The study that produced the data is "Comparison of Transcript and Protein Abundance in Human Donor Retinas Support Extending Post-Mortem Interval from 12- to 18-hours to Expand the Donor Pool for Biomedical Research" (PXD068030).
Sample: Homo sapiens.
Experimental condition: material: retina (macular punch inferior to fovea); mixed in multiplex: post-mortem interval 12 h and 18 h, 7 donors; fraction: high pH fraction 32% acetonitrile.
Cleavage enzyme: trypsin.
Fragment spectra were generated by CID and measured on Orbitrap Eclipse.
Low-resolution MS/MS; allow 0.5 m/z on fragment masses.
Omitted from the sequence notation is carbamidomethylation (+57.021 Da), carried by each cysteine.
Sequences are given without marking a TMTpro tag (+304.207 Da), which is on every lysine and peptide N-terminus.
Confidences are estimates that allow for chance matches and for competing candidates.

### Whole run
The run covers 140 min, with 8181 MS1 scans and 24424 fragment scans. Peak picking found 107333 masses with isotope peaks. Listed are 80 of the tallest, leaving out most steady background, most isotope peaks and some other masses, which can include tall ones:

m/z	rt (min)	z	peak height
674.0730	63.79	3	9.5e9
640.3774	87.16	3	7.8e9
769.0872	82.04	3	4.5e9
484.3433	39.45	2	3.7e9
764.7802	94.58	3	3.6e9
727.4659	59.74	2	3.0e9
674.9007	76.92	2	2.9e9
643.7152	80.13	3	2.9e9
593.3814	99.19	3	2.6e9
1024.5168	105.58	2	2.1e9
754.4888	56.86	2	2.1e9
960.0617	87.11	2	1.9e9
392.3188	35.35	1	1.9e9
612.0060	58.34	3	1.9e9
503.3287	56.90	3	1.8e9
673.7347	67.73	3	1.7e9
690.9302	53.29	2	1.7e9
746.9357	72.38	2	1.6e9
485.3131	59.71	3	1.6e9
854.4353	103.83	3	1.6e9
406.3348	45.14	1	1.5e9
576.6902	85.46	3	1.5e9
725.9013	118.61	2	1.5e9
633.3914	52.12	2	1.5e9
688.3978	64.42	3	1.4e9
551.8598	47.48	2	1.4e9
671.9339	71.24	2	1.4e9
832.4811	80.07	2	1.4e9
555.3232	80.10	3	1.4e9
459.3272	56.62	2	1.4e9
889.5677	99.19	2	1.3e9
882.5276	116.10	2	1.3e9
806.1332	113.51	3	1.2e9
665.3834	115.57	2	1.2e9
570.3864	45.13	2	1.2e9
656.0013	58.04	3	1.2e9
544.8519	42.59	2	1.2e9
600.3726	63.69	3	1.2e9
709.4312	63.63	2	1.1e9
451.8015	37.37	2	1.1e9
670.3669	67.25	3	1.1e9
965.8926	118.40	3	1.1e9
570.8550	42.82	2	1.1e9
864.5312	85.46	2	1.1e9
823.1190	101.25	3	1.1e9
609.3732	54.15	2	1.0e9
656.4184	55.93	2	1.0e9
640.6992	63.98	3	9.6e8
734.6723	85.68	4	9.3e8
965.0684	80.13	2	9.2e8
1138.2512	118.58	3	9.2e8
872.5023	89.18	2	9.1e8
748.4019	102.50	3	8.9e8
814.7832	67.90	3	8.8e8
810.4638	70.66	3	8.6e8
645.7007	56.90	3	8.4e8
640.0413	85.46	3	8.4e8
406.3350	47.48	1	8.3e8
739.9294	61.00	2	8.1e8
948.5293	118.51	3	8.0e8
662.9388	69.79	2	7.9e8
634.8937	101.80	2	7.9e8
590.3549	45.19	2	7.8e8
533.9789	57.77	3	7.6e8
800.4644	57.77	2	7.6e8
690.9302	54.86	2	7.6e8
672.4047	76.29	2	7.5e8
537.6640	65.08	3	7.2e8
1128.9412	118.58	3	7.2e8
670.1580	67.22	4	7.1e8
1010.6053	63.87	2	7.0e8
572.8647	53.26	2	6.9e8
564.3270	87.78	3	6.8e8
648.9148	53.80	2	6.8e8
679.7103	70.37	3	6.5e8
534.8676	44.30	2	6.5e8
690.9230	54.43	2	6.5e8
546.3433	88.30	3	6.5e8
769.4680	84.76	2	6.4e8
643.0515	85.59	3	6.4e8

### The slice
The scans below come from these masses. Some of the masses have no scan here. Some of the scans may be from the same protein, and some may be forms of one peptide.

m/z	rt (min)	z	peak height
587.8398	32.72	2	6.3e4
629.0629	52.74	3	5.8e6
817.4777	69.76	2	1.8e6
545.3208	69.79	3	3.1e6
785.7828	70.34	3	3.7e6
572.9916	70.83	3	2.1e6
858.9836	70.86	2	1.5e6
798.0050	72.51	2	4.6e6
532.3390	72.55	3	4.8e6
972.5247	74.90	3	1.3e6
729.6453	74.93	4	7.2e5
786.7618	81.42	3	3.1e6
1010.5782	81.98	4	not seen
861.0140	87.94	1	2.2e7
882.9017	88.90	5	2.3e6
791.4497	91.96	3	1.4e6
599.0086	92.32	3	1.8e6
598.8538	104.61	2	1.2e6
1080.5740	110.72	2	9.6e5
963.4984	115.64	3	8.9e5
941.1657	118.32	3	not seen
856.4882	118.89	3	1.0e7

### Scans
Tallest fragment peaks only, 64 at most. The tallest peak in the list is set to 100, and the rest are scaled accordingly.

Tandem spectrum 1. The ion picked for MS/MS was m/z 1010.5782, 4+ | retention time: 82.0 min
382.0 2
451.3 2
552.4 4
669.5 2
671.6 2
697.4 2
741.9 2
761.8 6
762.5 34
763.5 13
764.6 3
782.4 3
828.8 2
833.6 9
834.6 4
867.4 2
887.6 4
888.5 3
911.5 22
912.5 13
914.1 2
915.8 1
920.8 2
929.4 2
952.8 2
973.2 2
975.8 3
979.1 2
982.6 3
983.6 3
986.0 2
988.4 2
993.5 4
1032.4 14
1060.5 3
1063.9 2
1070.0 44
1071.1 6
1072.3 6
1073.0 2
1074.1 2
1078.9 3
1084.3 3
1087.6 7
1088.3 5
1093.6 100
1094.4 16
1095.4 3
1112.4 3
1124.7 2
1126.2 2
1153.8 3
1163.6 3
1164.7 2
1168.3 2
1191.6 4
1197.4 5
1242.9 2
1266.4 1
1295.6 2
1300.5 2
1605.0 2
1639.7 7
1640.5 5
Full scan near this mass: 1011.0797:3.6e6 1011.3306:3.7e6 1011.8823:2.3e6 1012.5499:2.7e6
Ions assigned: y1 at 451.3 | y2 at 552.4 | y4 at 762.5 | y4 2+ at 382.0 | y5 at 833.6 | y7 at 1060.5 | b15 2+ at 1300.5 | b19 3+ at 1032.4 | b20 3+ at 1070.0 | b21 2+ at 1639.7 | b21 3+ at 1093.6 | a3 at 911.5 | y4 M+1 at 763.5 | y5 M+1 at 834.6
Suggested sequence: SKDIEVLEGKPIYVDCYGNLAPLTK, probability 99%
From: Ankyrin-3 (ANK3, Q12955)

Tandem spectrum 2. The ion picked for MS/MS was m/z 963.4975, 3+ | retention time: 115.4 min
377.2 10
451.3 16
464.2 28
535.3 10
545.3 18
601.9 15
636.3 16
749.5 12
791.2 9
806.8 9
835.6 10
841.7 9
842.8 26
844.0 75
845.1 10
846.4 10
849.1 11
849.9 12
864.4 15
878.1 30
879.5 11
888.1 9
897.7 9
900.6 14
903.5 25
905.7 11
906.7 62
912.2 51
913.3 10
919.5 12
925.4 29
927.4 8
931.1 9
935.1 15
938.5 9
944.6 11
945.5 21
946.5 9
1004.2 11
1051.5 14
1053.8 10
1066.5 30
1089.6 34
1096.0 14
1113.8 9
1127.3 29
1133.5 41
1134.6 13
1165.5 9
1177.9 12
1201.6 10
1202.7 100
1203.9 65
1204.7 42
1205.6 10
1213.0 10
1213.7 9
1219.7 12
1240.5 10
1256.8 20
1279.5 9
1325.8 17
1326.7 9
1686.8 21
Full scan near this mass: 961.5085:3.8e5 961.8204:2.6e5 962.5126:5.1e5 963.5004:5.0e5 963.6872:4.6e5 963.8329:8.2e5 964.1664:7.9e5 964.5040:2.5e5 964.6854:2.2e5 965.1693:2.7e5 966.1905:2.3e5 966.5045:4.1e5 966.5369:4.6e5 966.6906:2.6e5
Ions assigned: y3 at 377.2 | y4 at 464.2 | y5 at 535.3 | y6 at 636.3 | y7 at 749.5 | y8 at 864.4 | y10 at 1066.5 | y11 at 1165.5 | y12 at 1279.5 | y15 at 1686.8 | y15 2+ at 844.0 | y16 2+ at 900.6 | b5 at 903.5 | b6 at 1089.6 | b7 at 1202.7 | b12 2+ at 912.2 | b16 2+ at 1127.3 | b17 2+ at 1177.9 | b18 2+ at 1213.0 | b19 2+ at 1256.8 | y8-H2O at 846.4 | y21-H2O 2+ at 1219.7 | b14-H2O 2+ at 1004.2 | b7 M+1 at 1203.9
Suggested sequence: QIEDLWLPYFNVTTDITASAMR, probability 99%
From: Patatin-like phospholipase domain-containing protein 6 (PNPLA6, Q8IY17)

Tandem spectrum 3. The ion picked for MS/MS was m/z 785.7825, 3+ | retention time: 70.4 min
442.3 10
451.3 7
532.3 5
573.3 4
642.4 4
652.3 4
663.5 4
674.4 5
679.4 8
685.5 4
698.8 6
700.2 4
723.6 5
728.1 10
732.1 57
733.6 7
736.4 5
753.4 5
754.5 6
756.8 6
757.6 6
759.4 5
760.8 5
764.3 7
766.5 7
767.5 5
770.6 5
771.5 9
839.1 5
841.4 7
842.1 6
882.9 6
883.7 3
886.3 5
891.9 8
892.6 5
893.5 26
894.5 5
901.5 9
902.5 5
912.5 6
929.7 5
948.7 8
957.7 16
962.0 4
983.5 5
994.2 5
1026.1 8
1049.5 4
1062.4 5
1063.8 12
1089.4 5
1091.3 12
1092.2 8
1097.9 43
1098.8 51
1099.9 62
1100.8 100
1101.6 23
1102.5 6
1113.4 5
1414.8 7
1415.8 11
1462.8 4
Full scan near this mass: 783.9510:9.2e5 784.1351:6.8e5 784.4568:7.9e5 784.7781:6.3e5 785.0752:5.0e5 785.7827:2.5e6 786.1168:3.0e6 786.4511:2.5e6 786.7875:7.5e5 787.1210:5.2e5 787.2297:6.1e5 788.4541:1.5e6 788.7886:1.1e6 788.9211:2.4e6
Ions assigned: y4 at 442.3 | y5 at 573.3 | y6 at 674.4 | y8 at 901.5 | y8 2+ at 451.3 | y10 at 1462.8 | y10 2+ at 732.1 | y12 2+ at 839.1 | y13 2+ at 912.5 | y14 2+ at 962.0 | b3 at 532.3 | b4 at 679.4 | b6 at 893.5 | b7 2+ at 663.5 | b8 2+ at 728.1 | b11 2+ at 891.9 | b12 2+ at 957.7 | b15 2+ at 1091.3 | b12-H2O 2+ at 948.7 | b6 M+1 at 894.5 | y8 M+1 at 902.5
Suggested sequence: GAVFVDKENLTMPGLR, probability 99%
From: Trafficking protein particle complex subunit 12 (TRAPPC12, Q8WVT3)

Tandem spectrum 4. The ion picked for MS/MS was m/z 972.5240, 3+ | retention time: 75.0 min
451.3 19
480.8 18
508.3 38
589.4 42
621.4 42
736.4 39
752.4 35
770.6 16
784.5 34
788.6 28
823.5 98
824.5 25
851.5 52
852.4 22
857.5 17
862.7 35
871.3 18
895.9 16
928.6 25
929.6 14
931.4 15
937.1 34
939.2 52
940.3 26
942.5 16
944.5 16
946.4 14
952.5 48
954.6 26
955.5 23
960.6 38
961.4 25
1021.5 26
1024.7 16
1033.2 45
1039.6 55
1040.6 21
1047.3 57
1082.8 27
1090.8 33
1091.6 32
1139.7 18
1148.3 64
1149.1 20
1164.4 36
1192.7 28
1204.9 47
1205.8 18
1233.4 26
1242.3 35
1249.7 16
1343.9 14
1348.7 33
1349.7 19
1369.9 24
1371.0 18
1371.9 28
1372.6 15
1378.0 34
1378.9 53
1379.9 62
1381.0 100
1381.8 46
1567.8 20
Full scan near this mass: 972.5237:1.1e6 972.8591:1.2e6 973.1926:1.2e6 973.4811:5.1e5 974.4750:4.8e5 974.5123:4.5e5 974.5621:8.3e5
Ions assigned: y1 at 451.3 | y2 at 508.3 | y3 at 621.4 | y4 at 736.4 | y5 at 823.5 | y6 at 960.6 | y6 2+ at 480.8 | y7 at 1091.6 | y8 at 1192.7 | y11 at 1567.8 | y11 2+ at 784.5 | y14 2+ at 939.2 | y16 2+ at 1033.2 | y17 2+ at 1082.8 | y18 2+ at 1164.4 | y20 2+ at 1242.3 | b3 at 589.4 | b4 at 752.4 | b5 at 851.5 | b6 at 952.5 | b7 at 1039.6 | b9 at 1249.7 | b10 at 1348.7 | b13 2+ at 862.7 | b16 2+ at 1047.3 | b17 2+ at 1090.8 | b18 2+ at 1148.3 | b19 2+ at 1204.9 | y6-H2O at 942.5 | b7-H2O at 1021.5 | b20 2+ or y20-H2O 2+ at 1233.4 | y5 M+1 at 824.5 | b5 M+1 at 852.4 | y6 M+1 at 961.4 | b7 M+1 at 1040.6 | b10 M+1 at 1349.7
Suggested sequence: QGVYVTSPLVNNFTMHSDLGK, probability 99%
From: Vacuolar protein sorting-associated protein 37A (VPS37A, Q8NEZ2)

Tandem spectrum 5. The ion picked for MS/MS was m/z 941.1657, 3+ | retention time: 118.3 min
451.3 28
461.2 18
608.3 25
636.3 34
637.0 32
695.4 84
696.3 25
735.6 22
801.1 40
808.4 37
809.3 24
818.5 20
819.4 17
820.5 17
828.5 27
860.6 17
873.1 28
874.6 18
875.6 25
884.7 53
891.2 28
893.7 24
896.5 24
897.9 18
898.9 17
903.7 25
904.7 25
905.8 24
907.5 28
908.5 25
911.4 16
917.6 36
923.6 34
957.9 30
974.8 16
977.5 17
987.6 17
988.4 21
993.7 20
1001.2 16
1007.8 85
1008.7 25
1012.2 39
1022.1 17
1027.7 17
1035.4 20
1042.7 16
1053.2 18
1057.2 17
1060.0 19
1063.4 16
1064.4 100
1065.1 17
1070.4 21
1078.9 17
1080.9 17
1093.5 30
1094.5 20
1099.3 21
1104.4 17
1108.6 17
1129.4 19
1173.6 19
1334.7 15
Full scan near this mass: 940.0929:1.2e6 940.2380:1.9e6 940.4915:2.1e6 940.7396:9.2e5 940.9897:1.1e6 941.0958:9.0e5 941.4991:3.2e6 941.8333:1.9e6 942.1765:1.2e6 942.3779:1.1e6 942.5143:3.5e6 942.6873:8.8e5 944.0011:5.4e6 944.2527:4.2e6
Ions assigned: y4 at 461.2 | y5 at 608.3 | y6 at 695.4 | y7 at 808.4 | y8 at 907.5 | y10 at 1093.5 | y12 at 1334.7 | y18 2+ at 974.8 | b5 at 874.6 | b6 at 987.6 | b12 2+ at 801.1 | b14 2+ at 893.7 | b16 2+ at 1007.8 | b17 2+ at 1064.4 | b11-H2O 2+ at 735.6 | b14-H2O 2+ at 884.7 | y6 M+1 at 696.3 | y7 M+1 at 809.3 | y10 M+1 at 1094.5
Suggested sequence: AVWNVLGNLSEIQGEVLSFDGNR, probability 90%
From: BAG family molecular chaperone regulator 5 (BAG5, Q9UL15)

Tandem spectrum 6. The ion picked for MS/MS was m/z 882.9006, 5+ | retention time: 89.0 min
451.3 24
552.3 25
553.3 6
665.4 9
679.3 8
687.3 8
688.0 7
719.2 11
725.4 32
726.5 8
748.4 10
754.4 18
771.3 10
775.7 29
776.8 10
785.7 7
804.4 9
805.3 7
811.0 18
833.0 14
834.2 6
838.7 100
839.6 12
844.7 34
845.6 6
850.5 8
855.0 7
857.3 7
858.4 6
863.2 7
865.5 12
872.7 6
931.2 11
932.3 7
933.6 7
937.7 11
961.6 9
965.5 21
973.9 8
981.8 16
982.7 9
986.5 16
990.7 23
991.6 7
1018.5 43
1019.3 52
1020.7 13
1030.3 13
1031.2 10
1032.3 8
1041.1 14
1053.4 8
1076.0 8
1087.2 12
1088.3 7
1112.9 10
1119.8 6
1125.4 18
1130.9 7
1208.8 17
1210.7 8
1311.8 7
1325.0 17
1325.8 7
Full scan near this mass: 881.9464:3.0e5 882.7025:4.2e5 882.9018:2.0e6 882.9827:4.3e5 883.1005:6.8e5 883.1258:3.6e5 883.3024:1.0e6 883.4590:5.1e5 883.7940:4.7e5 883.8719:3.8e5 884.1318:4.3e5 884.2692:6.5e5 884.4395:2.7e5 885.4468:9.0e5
Ions assigned: y1 at 451.3 | y2 at 552.3 | y3 at 665.4 | y7 at 1019.3 | y13 2+ at 833.0 | y15 2+ at 931.2 | y16 2+ at 981.8 | b2 at 850.5 | b7 2+ at 719.2 | b8 2+ at 775.7 | b9 2+ at 804.4 | b15 2+ at 1087.2 | b16 2+ at 1130.9 | b20 2+ at 1325.0 | b3-NH3 at 961.6 | y2 M+1 at 553.3
Suggested sequence: IKQESNQIGPEGGILSSTTVPLVQASFPEGALTK picked at isotope +1, probability 90%
From: Ankyrin-3 (ANK3, Q12955)

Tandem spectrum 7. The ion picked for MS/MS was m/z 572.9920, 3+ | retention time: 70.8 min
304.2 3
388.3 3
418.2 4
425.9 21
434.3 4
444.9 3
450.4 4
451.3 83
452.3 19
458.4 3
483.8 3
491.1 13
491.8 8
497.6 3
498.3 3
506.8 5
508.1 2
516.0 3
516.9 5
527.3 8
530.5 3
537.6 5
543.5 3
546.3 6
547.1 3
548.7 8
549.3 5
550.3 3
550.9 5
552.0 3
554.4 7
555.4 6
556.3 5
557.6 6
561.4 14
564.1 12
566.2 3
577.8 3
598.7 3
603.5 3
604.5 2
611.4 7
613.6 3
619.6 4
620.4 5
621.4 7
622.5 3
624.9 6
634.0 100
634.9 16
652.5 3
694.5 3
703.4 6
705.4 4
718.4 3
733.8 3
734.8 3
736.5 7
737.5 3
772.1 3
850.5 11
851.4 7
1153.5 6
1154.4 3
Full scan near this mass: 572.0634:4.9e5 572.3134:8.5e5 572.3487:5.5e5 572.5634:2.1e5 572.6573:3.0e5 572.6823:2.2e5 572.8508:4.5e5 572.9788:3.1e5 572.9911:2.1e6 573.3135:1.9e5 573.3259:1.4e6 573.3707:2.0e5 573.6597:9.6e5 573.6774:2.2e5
Ions assigned: y1 at 451.3 | y3 at 621.4 | y4 at 736.5 | b4 at 703.4 | b5 at 850.5 | b5 2+ at 425.9 | b6 2+ at 491.1 | b7 2+ at 548.7 | b8 at 1153.5 | b9 2+ at 634.0 | y4-H2O at 718.4 | a3 at 561.4 | y1 M+1 at 452.3 | y3 M+1 at 622.5 | y4 M+1 at 737.5 | b5 M+1 at 851.4 | b8 M+1 at 1154.4
Suggested sequence: IGNNFMDGLK, probability 99%
From: Calponin-1 (CNN1, P51911)

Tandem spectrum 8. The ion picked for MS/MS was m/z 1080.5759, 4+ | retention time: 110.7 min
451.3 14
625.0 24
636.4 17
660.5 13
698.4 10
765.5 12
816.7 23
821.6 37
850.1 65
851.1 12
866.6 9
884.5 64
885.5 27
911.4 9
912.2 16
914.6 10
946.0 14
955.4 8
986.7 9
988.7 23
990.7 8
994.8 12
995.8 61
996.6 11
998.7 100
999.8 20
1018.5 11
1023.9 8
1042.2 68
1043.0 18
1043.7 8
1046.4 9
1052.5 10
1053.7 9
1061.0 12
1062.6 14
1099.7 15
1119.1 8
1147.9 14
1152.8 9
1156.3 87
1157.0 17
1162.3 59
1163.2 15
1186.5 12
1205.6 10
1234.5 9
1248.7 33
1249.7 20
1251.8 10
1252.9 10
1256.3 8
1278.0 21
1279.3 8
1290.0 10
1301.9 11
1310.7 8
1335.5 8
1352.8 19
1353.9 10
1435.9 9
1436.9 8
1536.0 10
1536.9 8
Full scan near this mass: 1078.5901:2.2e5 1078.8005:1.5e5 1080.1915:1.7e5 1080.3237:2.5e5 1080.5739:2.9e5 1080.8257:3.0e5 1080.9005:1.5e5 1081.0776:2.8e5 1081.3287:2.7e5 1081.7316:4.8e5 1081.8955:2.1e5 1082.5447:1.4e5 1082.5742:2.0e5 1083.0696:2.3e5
Ions assigned: y1 at 451.3 | y3 at 636.4 | y4 at 765.5 | y9 at 1248.7 | y9 2+ at 625.0 | y10 2+ at 660.5 | y14 2+ at 821.6 | y15 2+ at 850.1 | y16 2+ at 914.6 | y18 2+ at 998.7 | y19 2+ at 1042.2 | y20 2+ at 1099.7 | y21 2+ at 1156.3 | y22 2+ at 1205.6 | y24 2+ at 1278.0 | y25 2+ at 1335.5 | b3 at 698.4 | b5 at 884.5 | b8 at 1152.8 | b9 at 1251.8 | b11 at 1435.9 | b19 2+ at 1119.1 | b20 2+ at 1162.3 | b23 2+ at 1310.7 | b29 2+ at 1536.0 | y7-H2O at 1062.6 | b5-H2O at 866.6 | b5 M+1 at 885.5 | y9 M+1 at 1249.7 | b9 M+1 at 1252.9 | b11 M+1 at 1436.9
Suggested sequence: FFVSVPGNVLATLN[Deamidated]GSVLDSPAEGPGPAAPASEVEGQK picked at isotope +1, probability 85% / none of these, probability 15%
From: C-Jun-amino-terminal kinase-interacting protein 3 (MAPK8IP3, Q9UPT6)

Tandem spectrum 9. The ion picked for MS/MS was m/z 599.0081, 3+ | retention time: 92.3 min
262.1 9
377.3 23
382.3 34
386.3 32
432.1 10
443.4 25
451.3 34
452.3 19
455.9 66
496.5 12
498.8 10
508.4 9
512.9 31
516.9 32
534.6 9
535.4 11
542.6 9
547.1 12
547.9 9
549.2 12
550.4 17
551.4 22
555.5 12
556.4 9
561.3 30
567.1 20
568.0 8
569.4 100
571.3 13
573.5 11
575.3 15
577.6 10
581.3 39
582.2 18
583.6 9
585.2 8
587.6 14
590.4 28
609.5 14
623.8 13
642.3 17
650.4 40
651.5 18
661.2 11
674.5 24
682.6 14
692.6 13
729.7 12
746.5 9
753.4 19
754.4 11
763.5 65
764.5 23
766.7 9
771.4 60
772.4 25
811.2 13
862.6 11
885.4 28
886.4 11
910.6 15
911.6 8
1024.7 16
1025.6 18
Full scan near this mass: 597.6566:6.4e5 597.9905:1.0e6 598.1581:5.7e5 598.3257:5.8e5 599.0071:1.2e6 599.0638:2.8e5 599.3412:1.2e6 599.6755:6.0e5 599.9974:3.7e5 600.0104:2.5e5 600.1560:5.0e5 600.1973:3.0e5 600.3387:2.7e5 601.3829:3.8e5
Ions assigned: y3 at 432.1 | y6 at 771.4 | y6 2+ at 386.3 | y7 at 885.4 | y7 2+ at 443.4 | y8 2+ at 516.9 | y9 2+ at 573.5 | b2 at 551.4 | b3 at 650.4 | b4 at 763.5 | b4 2+ at 382.3 | b5 at 910.6 | b6 at 1024.7 | b6 2+ at 512.9 | b9 2+ at 682.6 | b10 2+ at 746.5 | b11 2+ at 811.2 | y4 or b7 2+ at 561.3 | b3 M+1 at 651.5 | b4 M+1 at 764.5 | y6 M+1 at 772.4 | y7 M+1 at 886.4 | b5 M+1 at 911.6
Suggested sequence: FVVLFNPLEQER, probability 99%
From: Alpha-mannosidase 2x (MAN2A2, P49641)

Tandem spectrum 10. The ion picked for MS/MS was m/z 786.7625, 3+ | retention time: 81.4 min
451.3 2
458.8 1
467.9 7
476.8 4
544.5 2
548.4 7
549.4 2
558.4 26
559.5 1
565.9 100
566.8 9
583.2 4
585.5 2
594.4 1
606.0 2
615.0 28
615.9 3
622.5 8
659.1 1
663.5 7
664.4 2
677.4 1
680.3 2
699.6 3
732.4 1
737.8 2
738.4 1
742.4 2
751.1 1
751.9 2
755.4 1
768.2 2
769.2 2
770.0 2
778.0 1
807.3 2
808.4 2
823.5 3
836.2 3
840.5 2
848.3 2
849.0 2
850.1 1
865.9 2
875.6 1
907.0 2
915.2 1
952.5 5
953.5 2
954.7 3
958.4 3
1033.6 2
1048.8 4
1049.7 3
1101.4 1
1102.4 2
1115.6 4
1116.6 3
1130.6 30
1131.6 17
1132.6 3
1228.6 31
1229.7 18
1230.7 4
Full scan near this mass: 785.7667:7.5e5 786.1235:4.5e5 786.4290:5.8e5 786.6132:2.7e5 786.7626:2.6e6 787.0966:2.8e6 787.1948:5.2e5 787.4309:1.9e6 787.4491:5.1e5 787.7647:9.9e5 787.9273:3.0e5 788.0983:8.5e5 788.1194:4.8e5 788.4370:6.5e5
Ions assigned: y1 at 451.3 | y2 at 548.4 | y4 at 823.5 | y6 at 1033.6 | y7 at 1130.6 | y7 2+ at 565.9 | y8 2+ at 622.5 | b7 at 952.5 | b8 at 1115.6 | b8 2+ at 558.4 | b9 at 1228.6 | b9 2+ at 615.0 | b7 M+1 at 953.5 | b8 M+1 at 1116.6 | y7 M+1 at 1131.6 | b9 M+1 at 1229.7
Suggested sequence: ASMTLSGYLPPLCDPK, probability 99%
From: Patatin-like phospholipase domain-containing protein 6 (PNPLA6, Q8IY17)

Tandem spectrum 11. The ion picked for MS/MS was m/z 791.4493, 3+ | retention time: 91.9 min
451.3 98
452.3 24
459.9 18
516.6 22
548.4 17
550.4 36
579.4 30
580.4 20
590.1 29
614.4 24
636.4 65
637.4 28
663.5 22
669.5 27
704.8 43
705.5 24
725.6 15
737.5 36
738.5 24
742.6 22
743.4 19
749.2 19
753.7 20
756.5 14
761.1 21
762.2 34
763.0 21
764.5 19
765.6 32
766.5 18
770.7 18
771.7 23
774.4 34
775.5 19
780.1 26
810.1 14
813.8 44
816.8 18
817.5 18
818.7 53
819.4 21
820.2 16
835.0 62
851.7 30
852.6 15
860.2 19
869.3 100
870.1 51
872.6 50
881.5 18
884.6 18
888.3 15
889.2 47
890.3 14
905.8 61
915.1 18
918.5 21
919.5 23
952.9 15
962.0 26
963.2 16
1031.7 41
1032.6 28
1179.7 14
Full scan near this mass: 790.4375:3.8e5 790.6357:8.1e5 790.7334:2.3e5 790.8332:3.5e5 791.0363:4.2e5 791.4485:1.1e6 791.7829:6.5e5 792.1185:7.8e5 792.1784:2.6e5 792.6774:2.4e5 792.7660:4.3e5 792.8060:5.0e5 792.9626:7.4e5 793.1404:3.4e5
Ions assigned: y1 at 451.3 | y2 at 579.4 | y3 at 636.4 | y4 at 737.5 | b6 at 918.5 | b7 at 1031.7 | b8 2+ at 590.1 | b10 2+ at 704.8 | b11 2+ at 762.2 | b12 2+ at 818.7 | b13 2+ at 869.3 | y1 M+1 at 452.3 | y3 M+1 at 637.4 | b7 M+1 at 1032.6
Suggested sequence: SNALDIIFQTDLTGQK, probability 90%
From: Complement C1s subcomponent (C1S, P09871)

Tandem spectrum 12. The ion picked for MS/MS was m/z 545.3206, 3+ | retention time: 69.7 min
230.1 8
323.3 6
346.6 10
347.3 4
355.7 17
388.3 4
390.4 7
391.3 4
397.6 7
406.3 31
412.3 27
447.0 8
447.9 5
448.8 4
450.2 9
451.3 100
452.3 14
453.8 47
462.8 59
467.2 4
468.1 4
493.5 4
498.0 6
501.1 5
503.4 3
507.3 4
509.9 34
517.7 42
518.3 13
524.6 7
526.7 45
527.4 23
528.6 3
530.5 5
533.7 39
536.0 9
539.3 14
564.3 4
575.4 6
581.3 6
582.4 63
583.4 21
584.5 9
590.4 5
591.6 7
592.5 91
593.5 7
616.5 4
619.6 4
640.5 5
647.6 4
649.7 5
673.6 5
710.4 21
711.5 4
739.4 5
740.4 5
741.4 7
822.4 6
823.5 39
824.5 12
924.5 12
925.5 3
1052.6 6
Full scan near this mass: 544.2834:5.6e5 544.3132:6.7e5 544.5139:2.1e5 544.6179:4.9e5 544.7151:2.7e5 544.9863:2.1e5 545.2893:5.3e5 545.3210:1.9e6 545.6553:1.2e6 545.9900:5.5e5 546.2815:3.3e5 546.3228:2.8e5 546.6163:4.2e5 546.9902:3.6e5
Ions assigned: y1 at 451.3 | y2 at 582.4 | y4 2+ at 406.3 | b4 at 823.5 | b4 2+ at 412.3 | b6 at 1052.6 | b6 2+ at 526.7 | b7 2+ at 592.5 | y3 2+ or b3 2+ at 355.7 | b5-H2O 2+ or y5-H2O 2+ at 453.8 | y5 2+ or b5 2+ at 462.8 | y3 or b3 at 710.4 | y5 or b5 at 924.5 | precursor-H2O 3+ at 539.3 | y1 M+1 at 452.3 | y2 M+1 at 583.4 | b4 M+1 at 824.5
Suggested sequence: YELLTQMK, probability 98%
From: Vacuolar protein sorting-associated protein 37A (VPS37A, Q8NEZ2)

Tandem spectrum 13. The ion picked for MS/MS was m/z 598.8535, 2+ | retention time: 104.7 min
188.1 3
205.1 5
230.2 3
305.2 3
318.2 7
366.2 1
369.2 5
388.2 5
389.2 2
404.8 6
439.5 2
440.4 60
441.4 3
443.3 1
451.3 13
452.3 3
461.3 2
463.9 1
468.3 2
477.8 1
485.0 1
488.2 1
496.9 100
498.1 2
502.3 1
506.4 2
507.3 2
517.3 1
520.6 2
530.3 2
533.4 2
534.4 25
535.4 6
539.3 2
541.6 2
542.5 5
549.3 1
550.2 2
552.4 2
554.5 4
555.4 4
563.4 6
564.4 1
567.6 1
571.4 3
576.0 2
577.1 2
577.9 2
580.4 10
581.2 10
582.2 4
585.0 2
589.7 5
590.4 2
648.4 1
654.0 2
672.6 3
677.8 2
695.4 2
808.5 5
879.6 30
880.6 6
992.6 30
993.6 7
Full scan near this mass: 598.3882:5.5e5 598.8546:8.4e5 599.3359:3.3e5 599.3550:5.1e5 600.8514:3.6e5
Ions assigned: y1 at 205.1 | y2 at 318.2 | b2 at 581.2 | b4 at 808.5 | b5 at 879.6 | b6 at 992.6 | y1-NH3 at 188.1 | b2-H2O at 563.4 | a1 at 440.4 | b2-H2O M+1 at 564.4 | b2 M+1 at 582.2 | b5 M+1 at 880.6 | b6 M+1 at 993.6
Suggested sequence: YLNIALW, probability 99%
From: PDZ domain-containing protein 8 (PDZD8, Q8NEN9)

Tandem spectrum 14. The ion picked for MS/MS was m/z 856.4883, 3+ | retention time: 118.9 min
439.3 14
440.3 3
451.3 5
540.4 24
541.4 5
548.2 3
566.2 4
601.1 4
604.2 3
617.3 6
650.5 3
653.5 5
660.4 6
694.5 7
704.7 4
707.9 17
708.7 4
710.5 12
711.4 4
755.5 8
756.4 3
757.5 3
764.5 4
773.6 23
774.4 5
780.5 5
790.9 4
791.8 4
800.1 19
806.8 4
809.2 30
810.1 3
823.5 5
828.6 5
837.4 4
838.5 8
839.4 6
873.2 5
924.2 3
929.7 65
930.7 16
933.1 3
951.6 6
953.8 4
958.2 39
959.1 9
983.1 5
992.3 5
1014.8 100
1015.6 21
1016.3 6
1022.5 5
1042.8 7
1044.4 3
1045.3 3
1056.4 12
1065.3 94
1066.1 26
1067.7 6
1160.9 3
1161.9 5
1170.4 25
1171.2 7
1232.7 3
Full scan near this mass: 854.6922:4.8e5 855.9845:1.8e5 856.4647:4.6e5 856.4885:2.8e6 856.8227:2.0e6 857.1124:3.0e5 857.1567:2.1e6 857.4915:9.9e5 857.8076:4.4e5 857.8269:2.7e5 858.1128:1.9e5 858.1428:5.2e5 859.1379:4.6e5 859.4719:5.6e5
Ions assigned: y4 at 439.3 | y5 at 540.4 | y6 at 653.5 | y7 at 710.5 | y8 at 823.5 | y9 at 951.6 | y10 at 1022.5 | b9 at 1232.7 | b12 2+ at 773.6 | b13 2+ at 809.2 | b15 2+ at 929.7 | b16 2+ at 958.2 | b17 2+ at 1014.8 | b18 2+ at 1065.3 | b20 2+ at 1170.4 | b11-H2O 2+ at 707.9 | b13-H2O 2+ at 800.1 | y4 M+1 at 440.3 | y5 M+1 at 541.4 | y7 M+1 at 711.4
Suggested sequence: GEDEAELALSLLAQLGITPLPL, probability 90%
From: Microtubule-associated protein 1S (MAP1S, Q66K74)

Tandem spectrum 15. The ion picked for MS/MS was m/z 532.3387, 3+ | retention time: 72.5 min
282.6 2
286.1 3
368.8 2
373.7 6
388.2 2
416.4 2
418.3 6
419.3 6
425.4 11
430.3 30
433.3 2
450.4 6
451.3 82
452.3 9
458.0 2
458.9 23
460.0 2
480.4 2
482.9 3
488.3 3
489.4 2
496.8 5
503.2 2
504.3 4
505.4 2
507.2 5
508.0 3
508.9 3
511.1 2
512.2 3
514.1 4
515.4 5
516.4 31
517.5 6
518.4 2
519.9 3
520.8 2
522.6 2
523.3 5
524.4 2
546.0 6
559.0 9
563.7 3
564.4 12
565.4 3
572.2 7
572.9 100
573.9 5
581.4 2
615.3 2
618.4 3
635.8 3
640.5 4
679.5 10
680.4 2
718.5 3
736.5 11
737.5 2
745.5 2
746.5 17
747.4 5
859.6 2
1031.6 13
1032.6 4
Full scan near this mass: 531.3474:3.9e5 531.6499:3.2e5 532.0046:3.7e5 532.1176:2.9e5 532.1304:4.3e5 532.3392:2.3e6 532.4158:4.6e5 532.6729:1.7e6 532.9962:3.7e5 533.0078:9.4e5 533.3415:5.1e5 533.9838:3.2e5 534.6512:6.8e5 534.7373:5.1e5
Ions assigned: y1 at 451.3 | y2 at 564.4 | y3 at 679.5 | y4 at 736.5 | y5 2+ at 425.4 | y7 2+ at 546.0 | b1 at 418.3 | b3 at 618.4 | b4 at 746.5 | b4 2+ at 373.7 | b5 at 859.6 | b5 2+ at 430.3 | b6 2+ at 458.9 | b7 at 1031.6 | b7 2+ at 516.4 | b8 2+ at 572.9 | y1 M+1 at 452.3 | y2 M+1 at 565.4 | y3 M+1 at 680.4 | y4 M+1 at 737.5 | b4 M+1 at 747.4 | b7 M+1 at 1032.6
Suggested sequence: ISLQIGDIK, probability 99%
From: Trafficking protein particle complex subunit 12 (TRAPPC12, Q8WVT3)

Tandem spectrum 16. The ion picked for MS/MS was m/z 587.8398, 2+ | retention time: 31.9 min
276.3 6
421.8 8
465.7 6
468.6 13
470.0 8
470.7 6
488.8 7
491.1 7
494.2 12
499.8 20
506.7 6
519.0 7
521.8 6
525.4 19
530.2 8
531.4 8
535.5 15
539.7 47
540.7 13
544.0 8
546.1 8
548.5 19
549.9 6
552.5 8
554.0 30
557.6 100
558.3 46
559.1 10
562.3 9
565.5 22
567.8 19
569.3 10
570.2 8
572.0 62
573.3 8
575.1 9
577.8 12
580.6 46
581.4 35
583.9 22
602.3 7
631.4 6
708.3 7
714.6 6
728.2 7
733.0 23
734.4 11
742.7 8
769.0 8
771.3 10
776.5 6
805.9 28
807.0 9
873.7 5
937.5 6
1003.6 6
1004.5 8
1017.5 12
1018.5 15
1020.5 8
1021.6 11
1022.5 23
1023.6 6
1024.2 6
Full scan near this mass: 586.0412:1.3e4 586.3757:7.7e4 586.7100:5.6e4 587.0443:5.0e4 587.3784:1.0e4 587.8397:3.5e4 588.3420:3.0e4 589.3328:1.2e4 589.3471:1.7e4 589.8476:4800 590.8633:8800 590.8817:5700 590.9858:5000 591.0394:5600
Ions assigned: none
Suggested sequence: no confident match

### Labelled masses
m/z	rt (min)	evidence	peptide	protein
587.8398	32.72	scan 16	unknown	-
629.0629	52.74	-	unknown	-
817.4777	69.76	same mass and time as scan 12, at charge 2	YELLTQMK	VPS37A
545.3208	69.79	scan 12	YELLTQMK	VPS37A
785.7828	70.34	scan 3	GAVFVDKENLTMPGLR	TRAPPC12
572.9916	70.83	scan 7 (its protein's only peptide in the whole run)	IGNNFMDGLK	CNN1 (rests on one peptide)
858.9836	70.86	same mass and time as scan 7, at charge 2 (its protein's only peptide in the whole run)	IGNNFMDGLK	CNN1 (rests on one peptide)
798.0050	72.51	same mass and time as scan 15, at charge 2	ISLQIGDIK	TRAPPC12
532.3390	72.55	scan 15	ISLQIGDIK	TRAPPC12
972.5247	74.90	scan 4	QGVYVTSPLVNNFTMHSDLGK	VPS37A
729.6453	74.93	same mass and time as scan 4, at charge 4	QGVYVTSPLVNNFTMHSDLGK	VPS37A
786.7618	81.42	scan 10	ASMTLSGYLPPLCDPK	PNPLA6
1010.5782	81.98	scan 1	SKDIEVLEGKPIYVDCYGNLAPLTK	ANK3
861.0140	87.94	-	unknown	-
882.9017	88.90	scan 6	IKQESNQIGPEGGILSSTTVPLVQASFPEGALTK picked at isotope +1	ANK3
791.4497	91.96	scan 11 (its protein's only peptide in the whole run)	SNALDIIFQTDLTGQK	C1S (rests on one peptide)
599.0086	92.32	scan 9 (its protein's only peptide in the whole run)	FVVLFNPLEQER	MAN2A2 (rests on one peptide)
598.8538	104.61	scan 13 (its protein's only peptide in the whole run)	YLNIALW	PDZD8 (rests on one peptide)
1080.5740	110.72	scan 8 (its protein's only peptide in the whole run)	FFVSVPGNVLATLN[Deamidated]GSVLDSPAEGPGPAAPASEVEGQK picked at isotope +1	MAPK8IP3 (rests on one peptide)
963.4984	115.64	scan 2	QIEDLWLPYFNVTTDITASAMR	PNPLA6
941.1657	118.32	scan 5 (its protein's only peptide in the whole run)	AVWNVLGNLSEIQGEVLSFDGNR	BAG5 (rests on one peptide)
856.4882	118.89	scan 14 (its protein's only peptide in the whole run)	GEDEAELALSLLAQLGITPLPL	MAP1S (rests on one peptide)

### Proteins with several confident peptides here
- Scans 1 and 6: 2 peptides of Ankyrin-3 (ANK3, Q12955). These scans cover residues 1140-1173 and 1354-1378 of its 4377 residues.
- Scans 2 and 10: 2 peptides of Patatin-like phospholipase domain-containing protein 6 (PNPLA6, Q8IY17). These scans cover residues 1078-1099 and 1112-1127 of its 1375 residues.
- Scans 3 and 15: 2 peptides of Trafficking protein particle complex subunit 12 (TRAPPC12, Q8WVT3). These scans cover residues 329-344 and 589-597 of its 735 residues.
- Scans 4 and 12: 2 peptides of Vacuolar protein sorting-associated protein 37A (VPS37A, Q8NEZ2). These scans cover residues 94-114 and 301-308 of its 397 residues.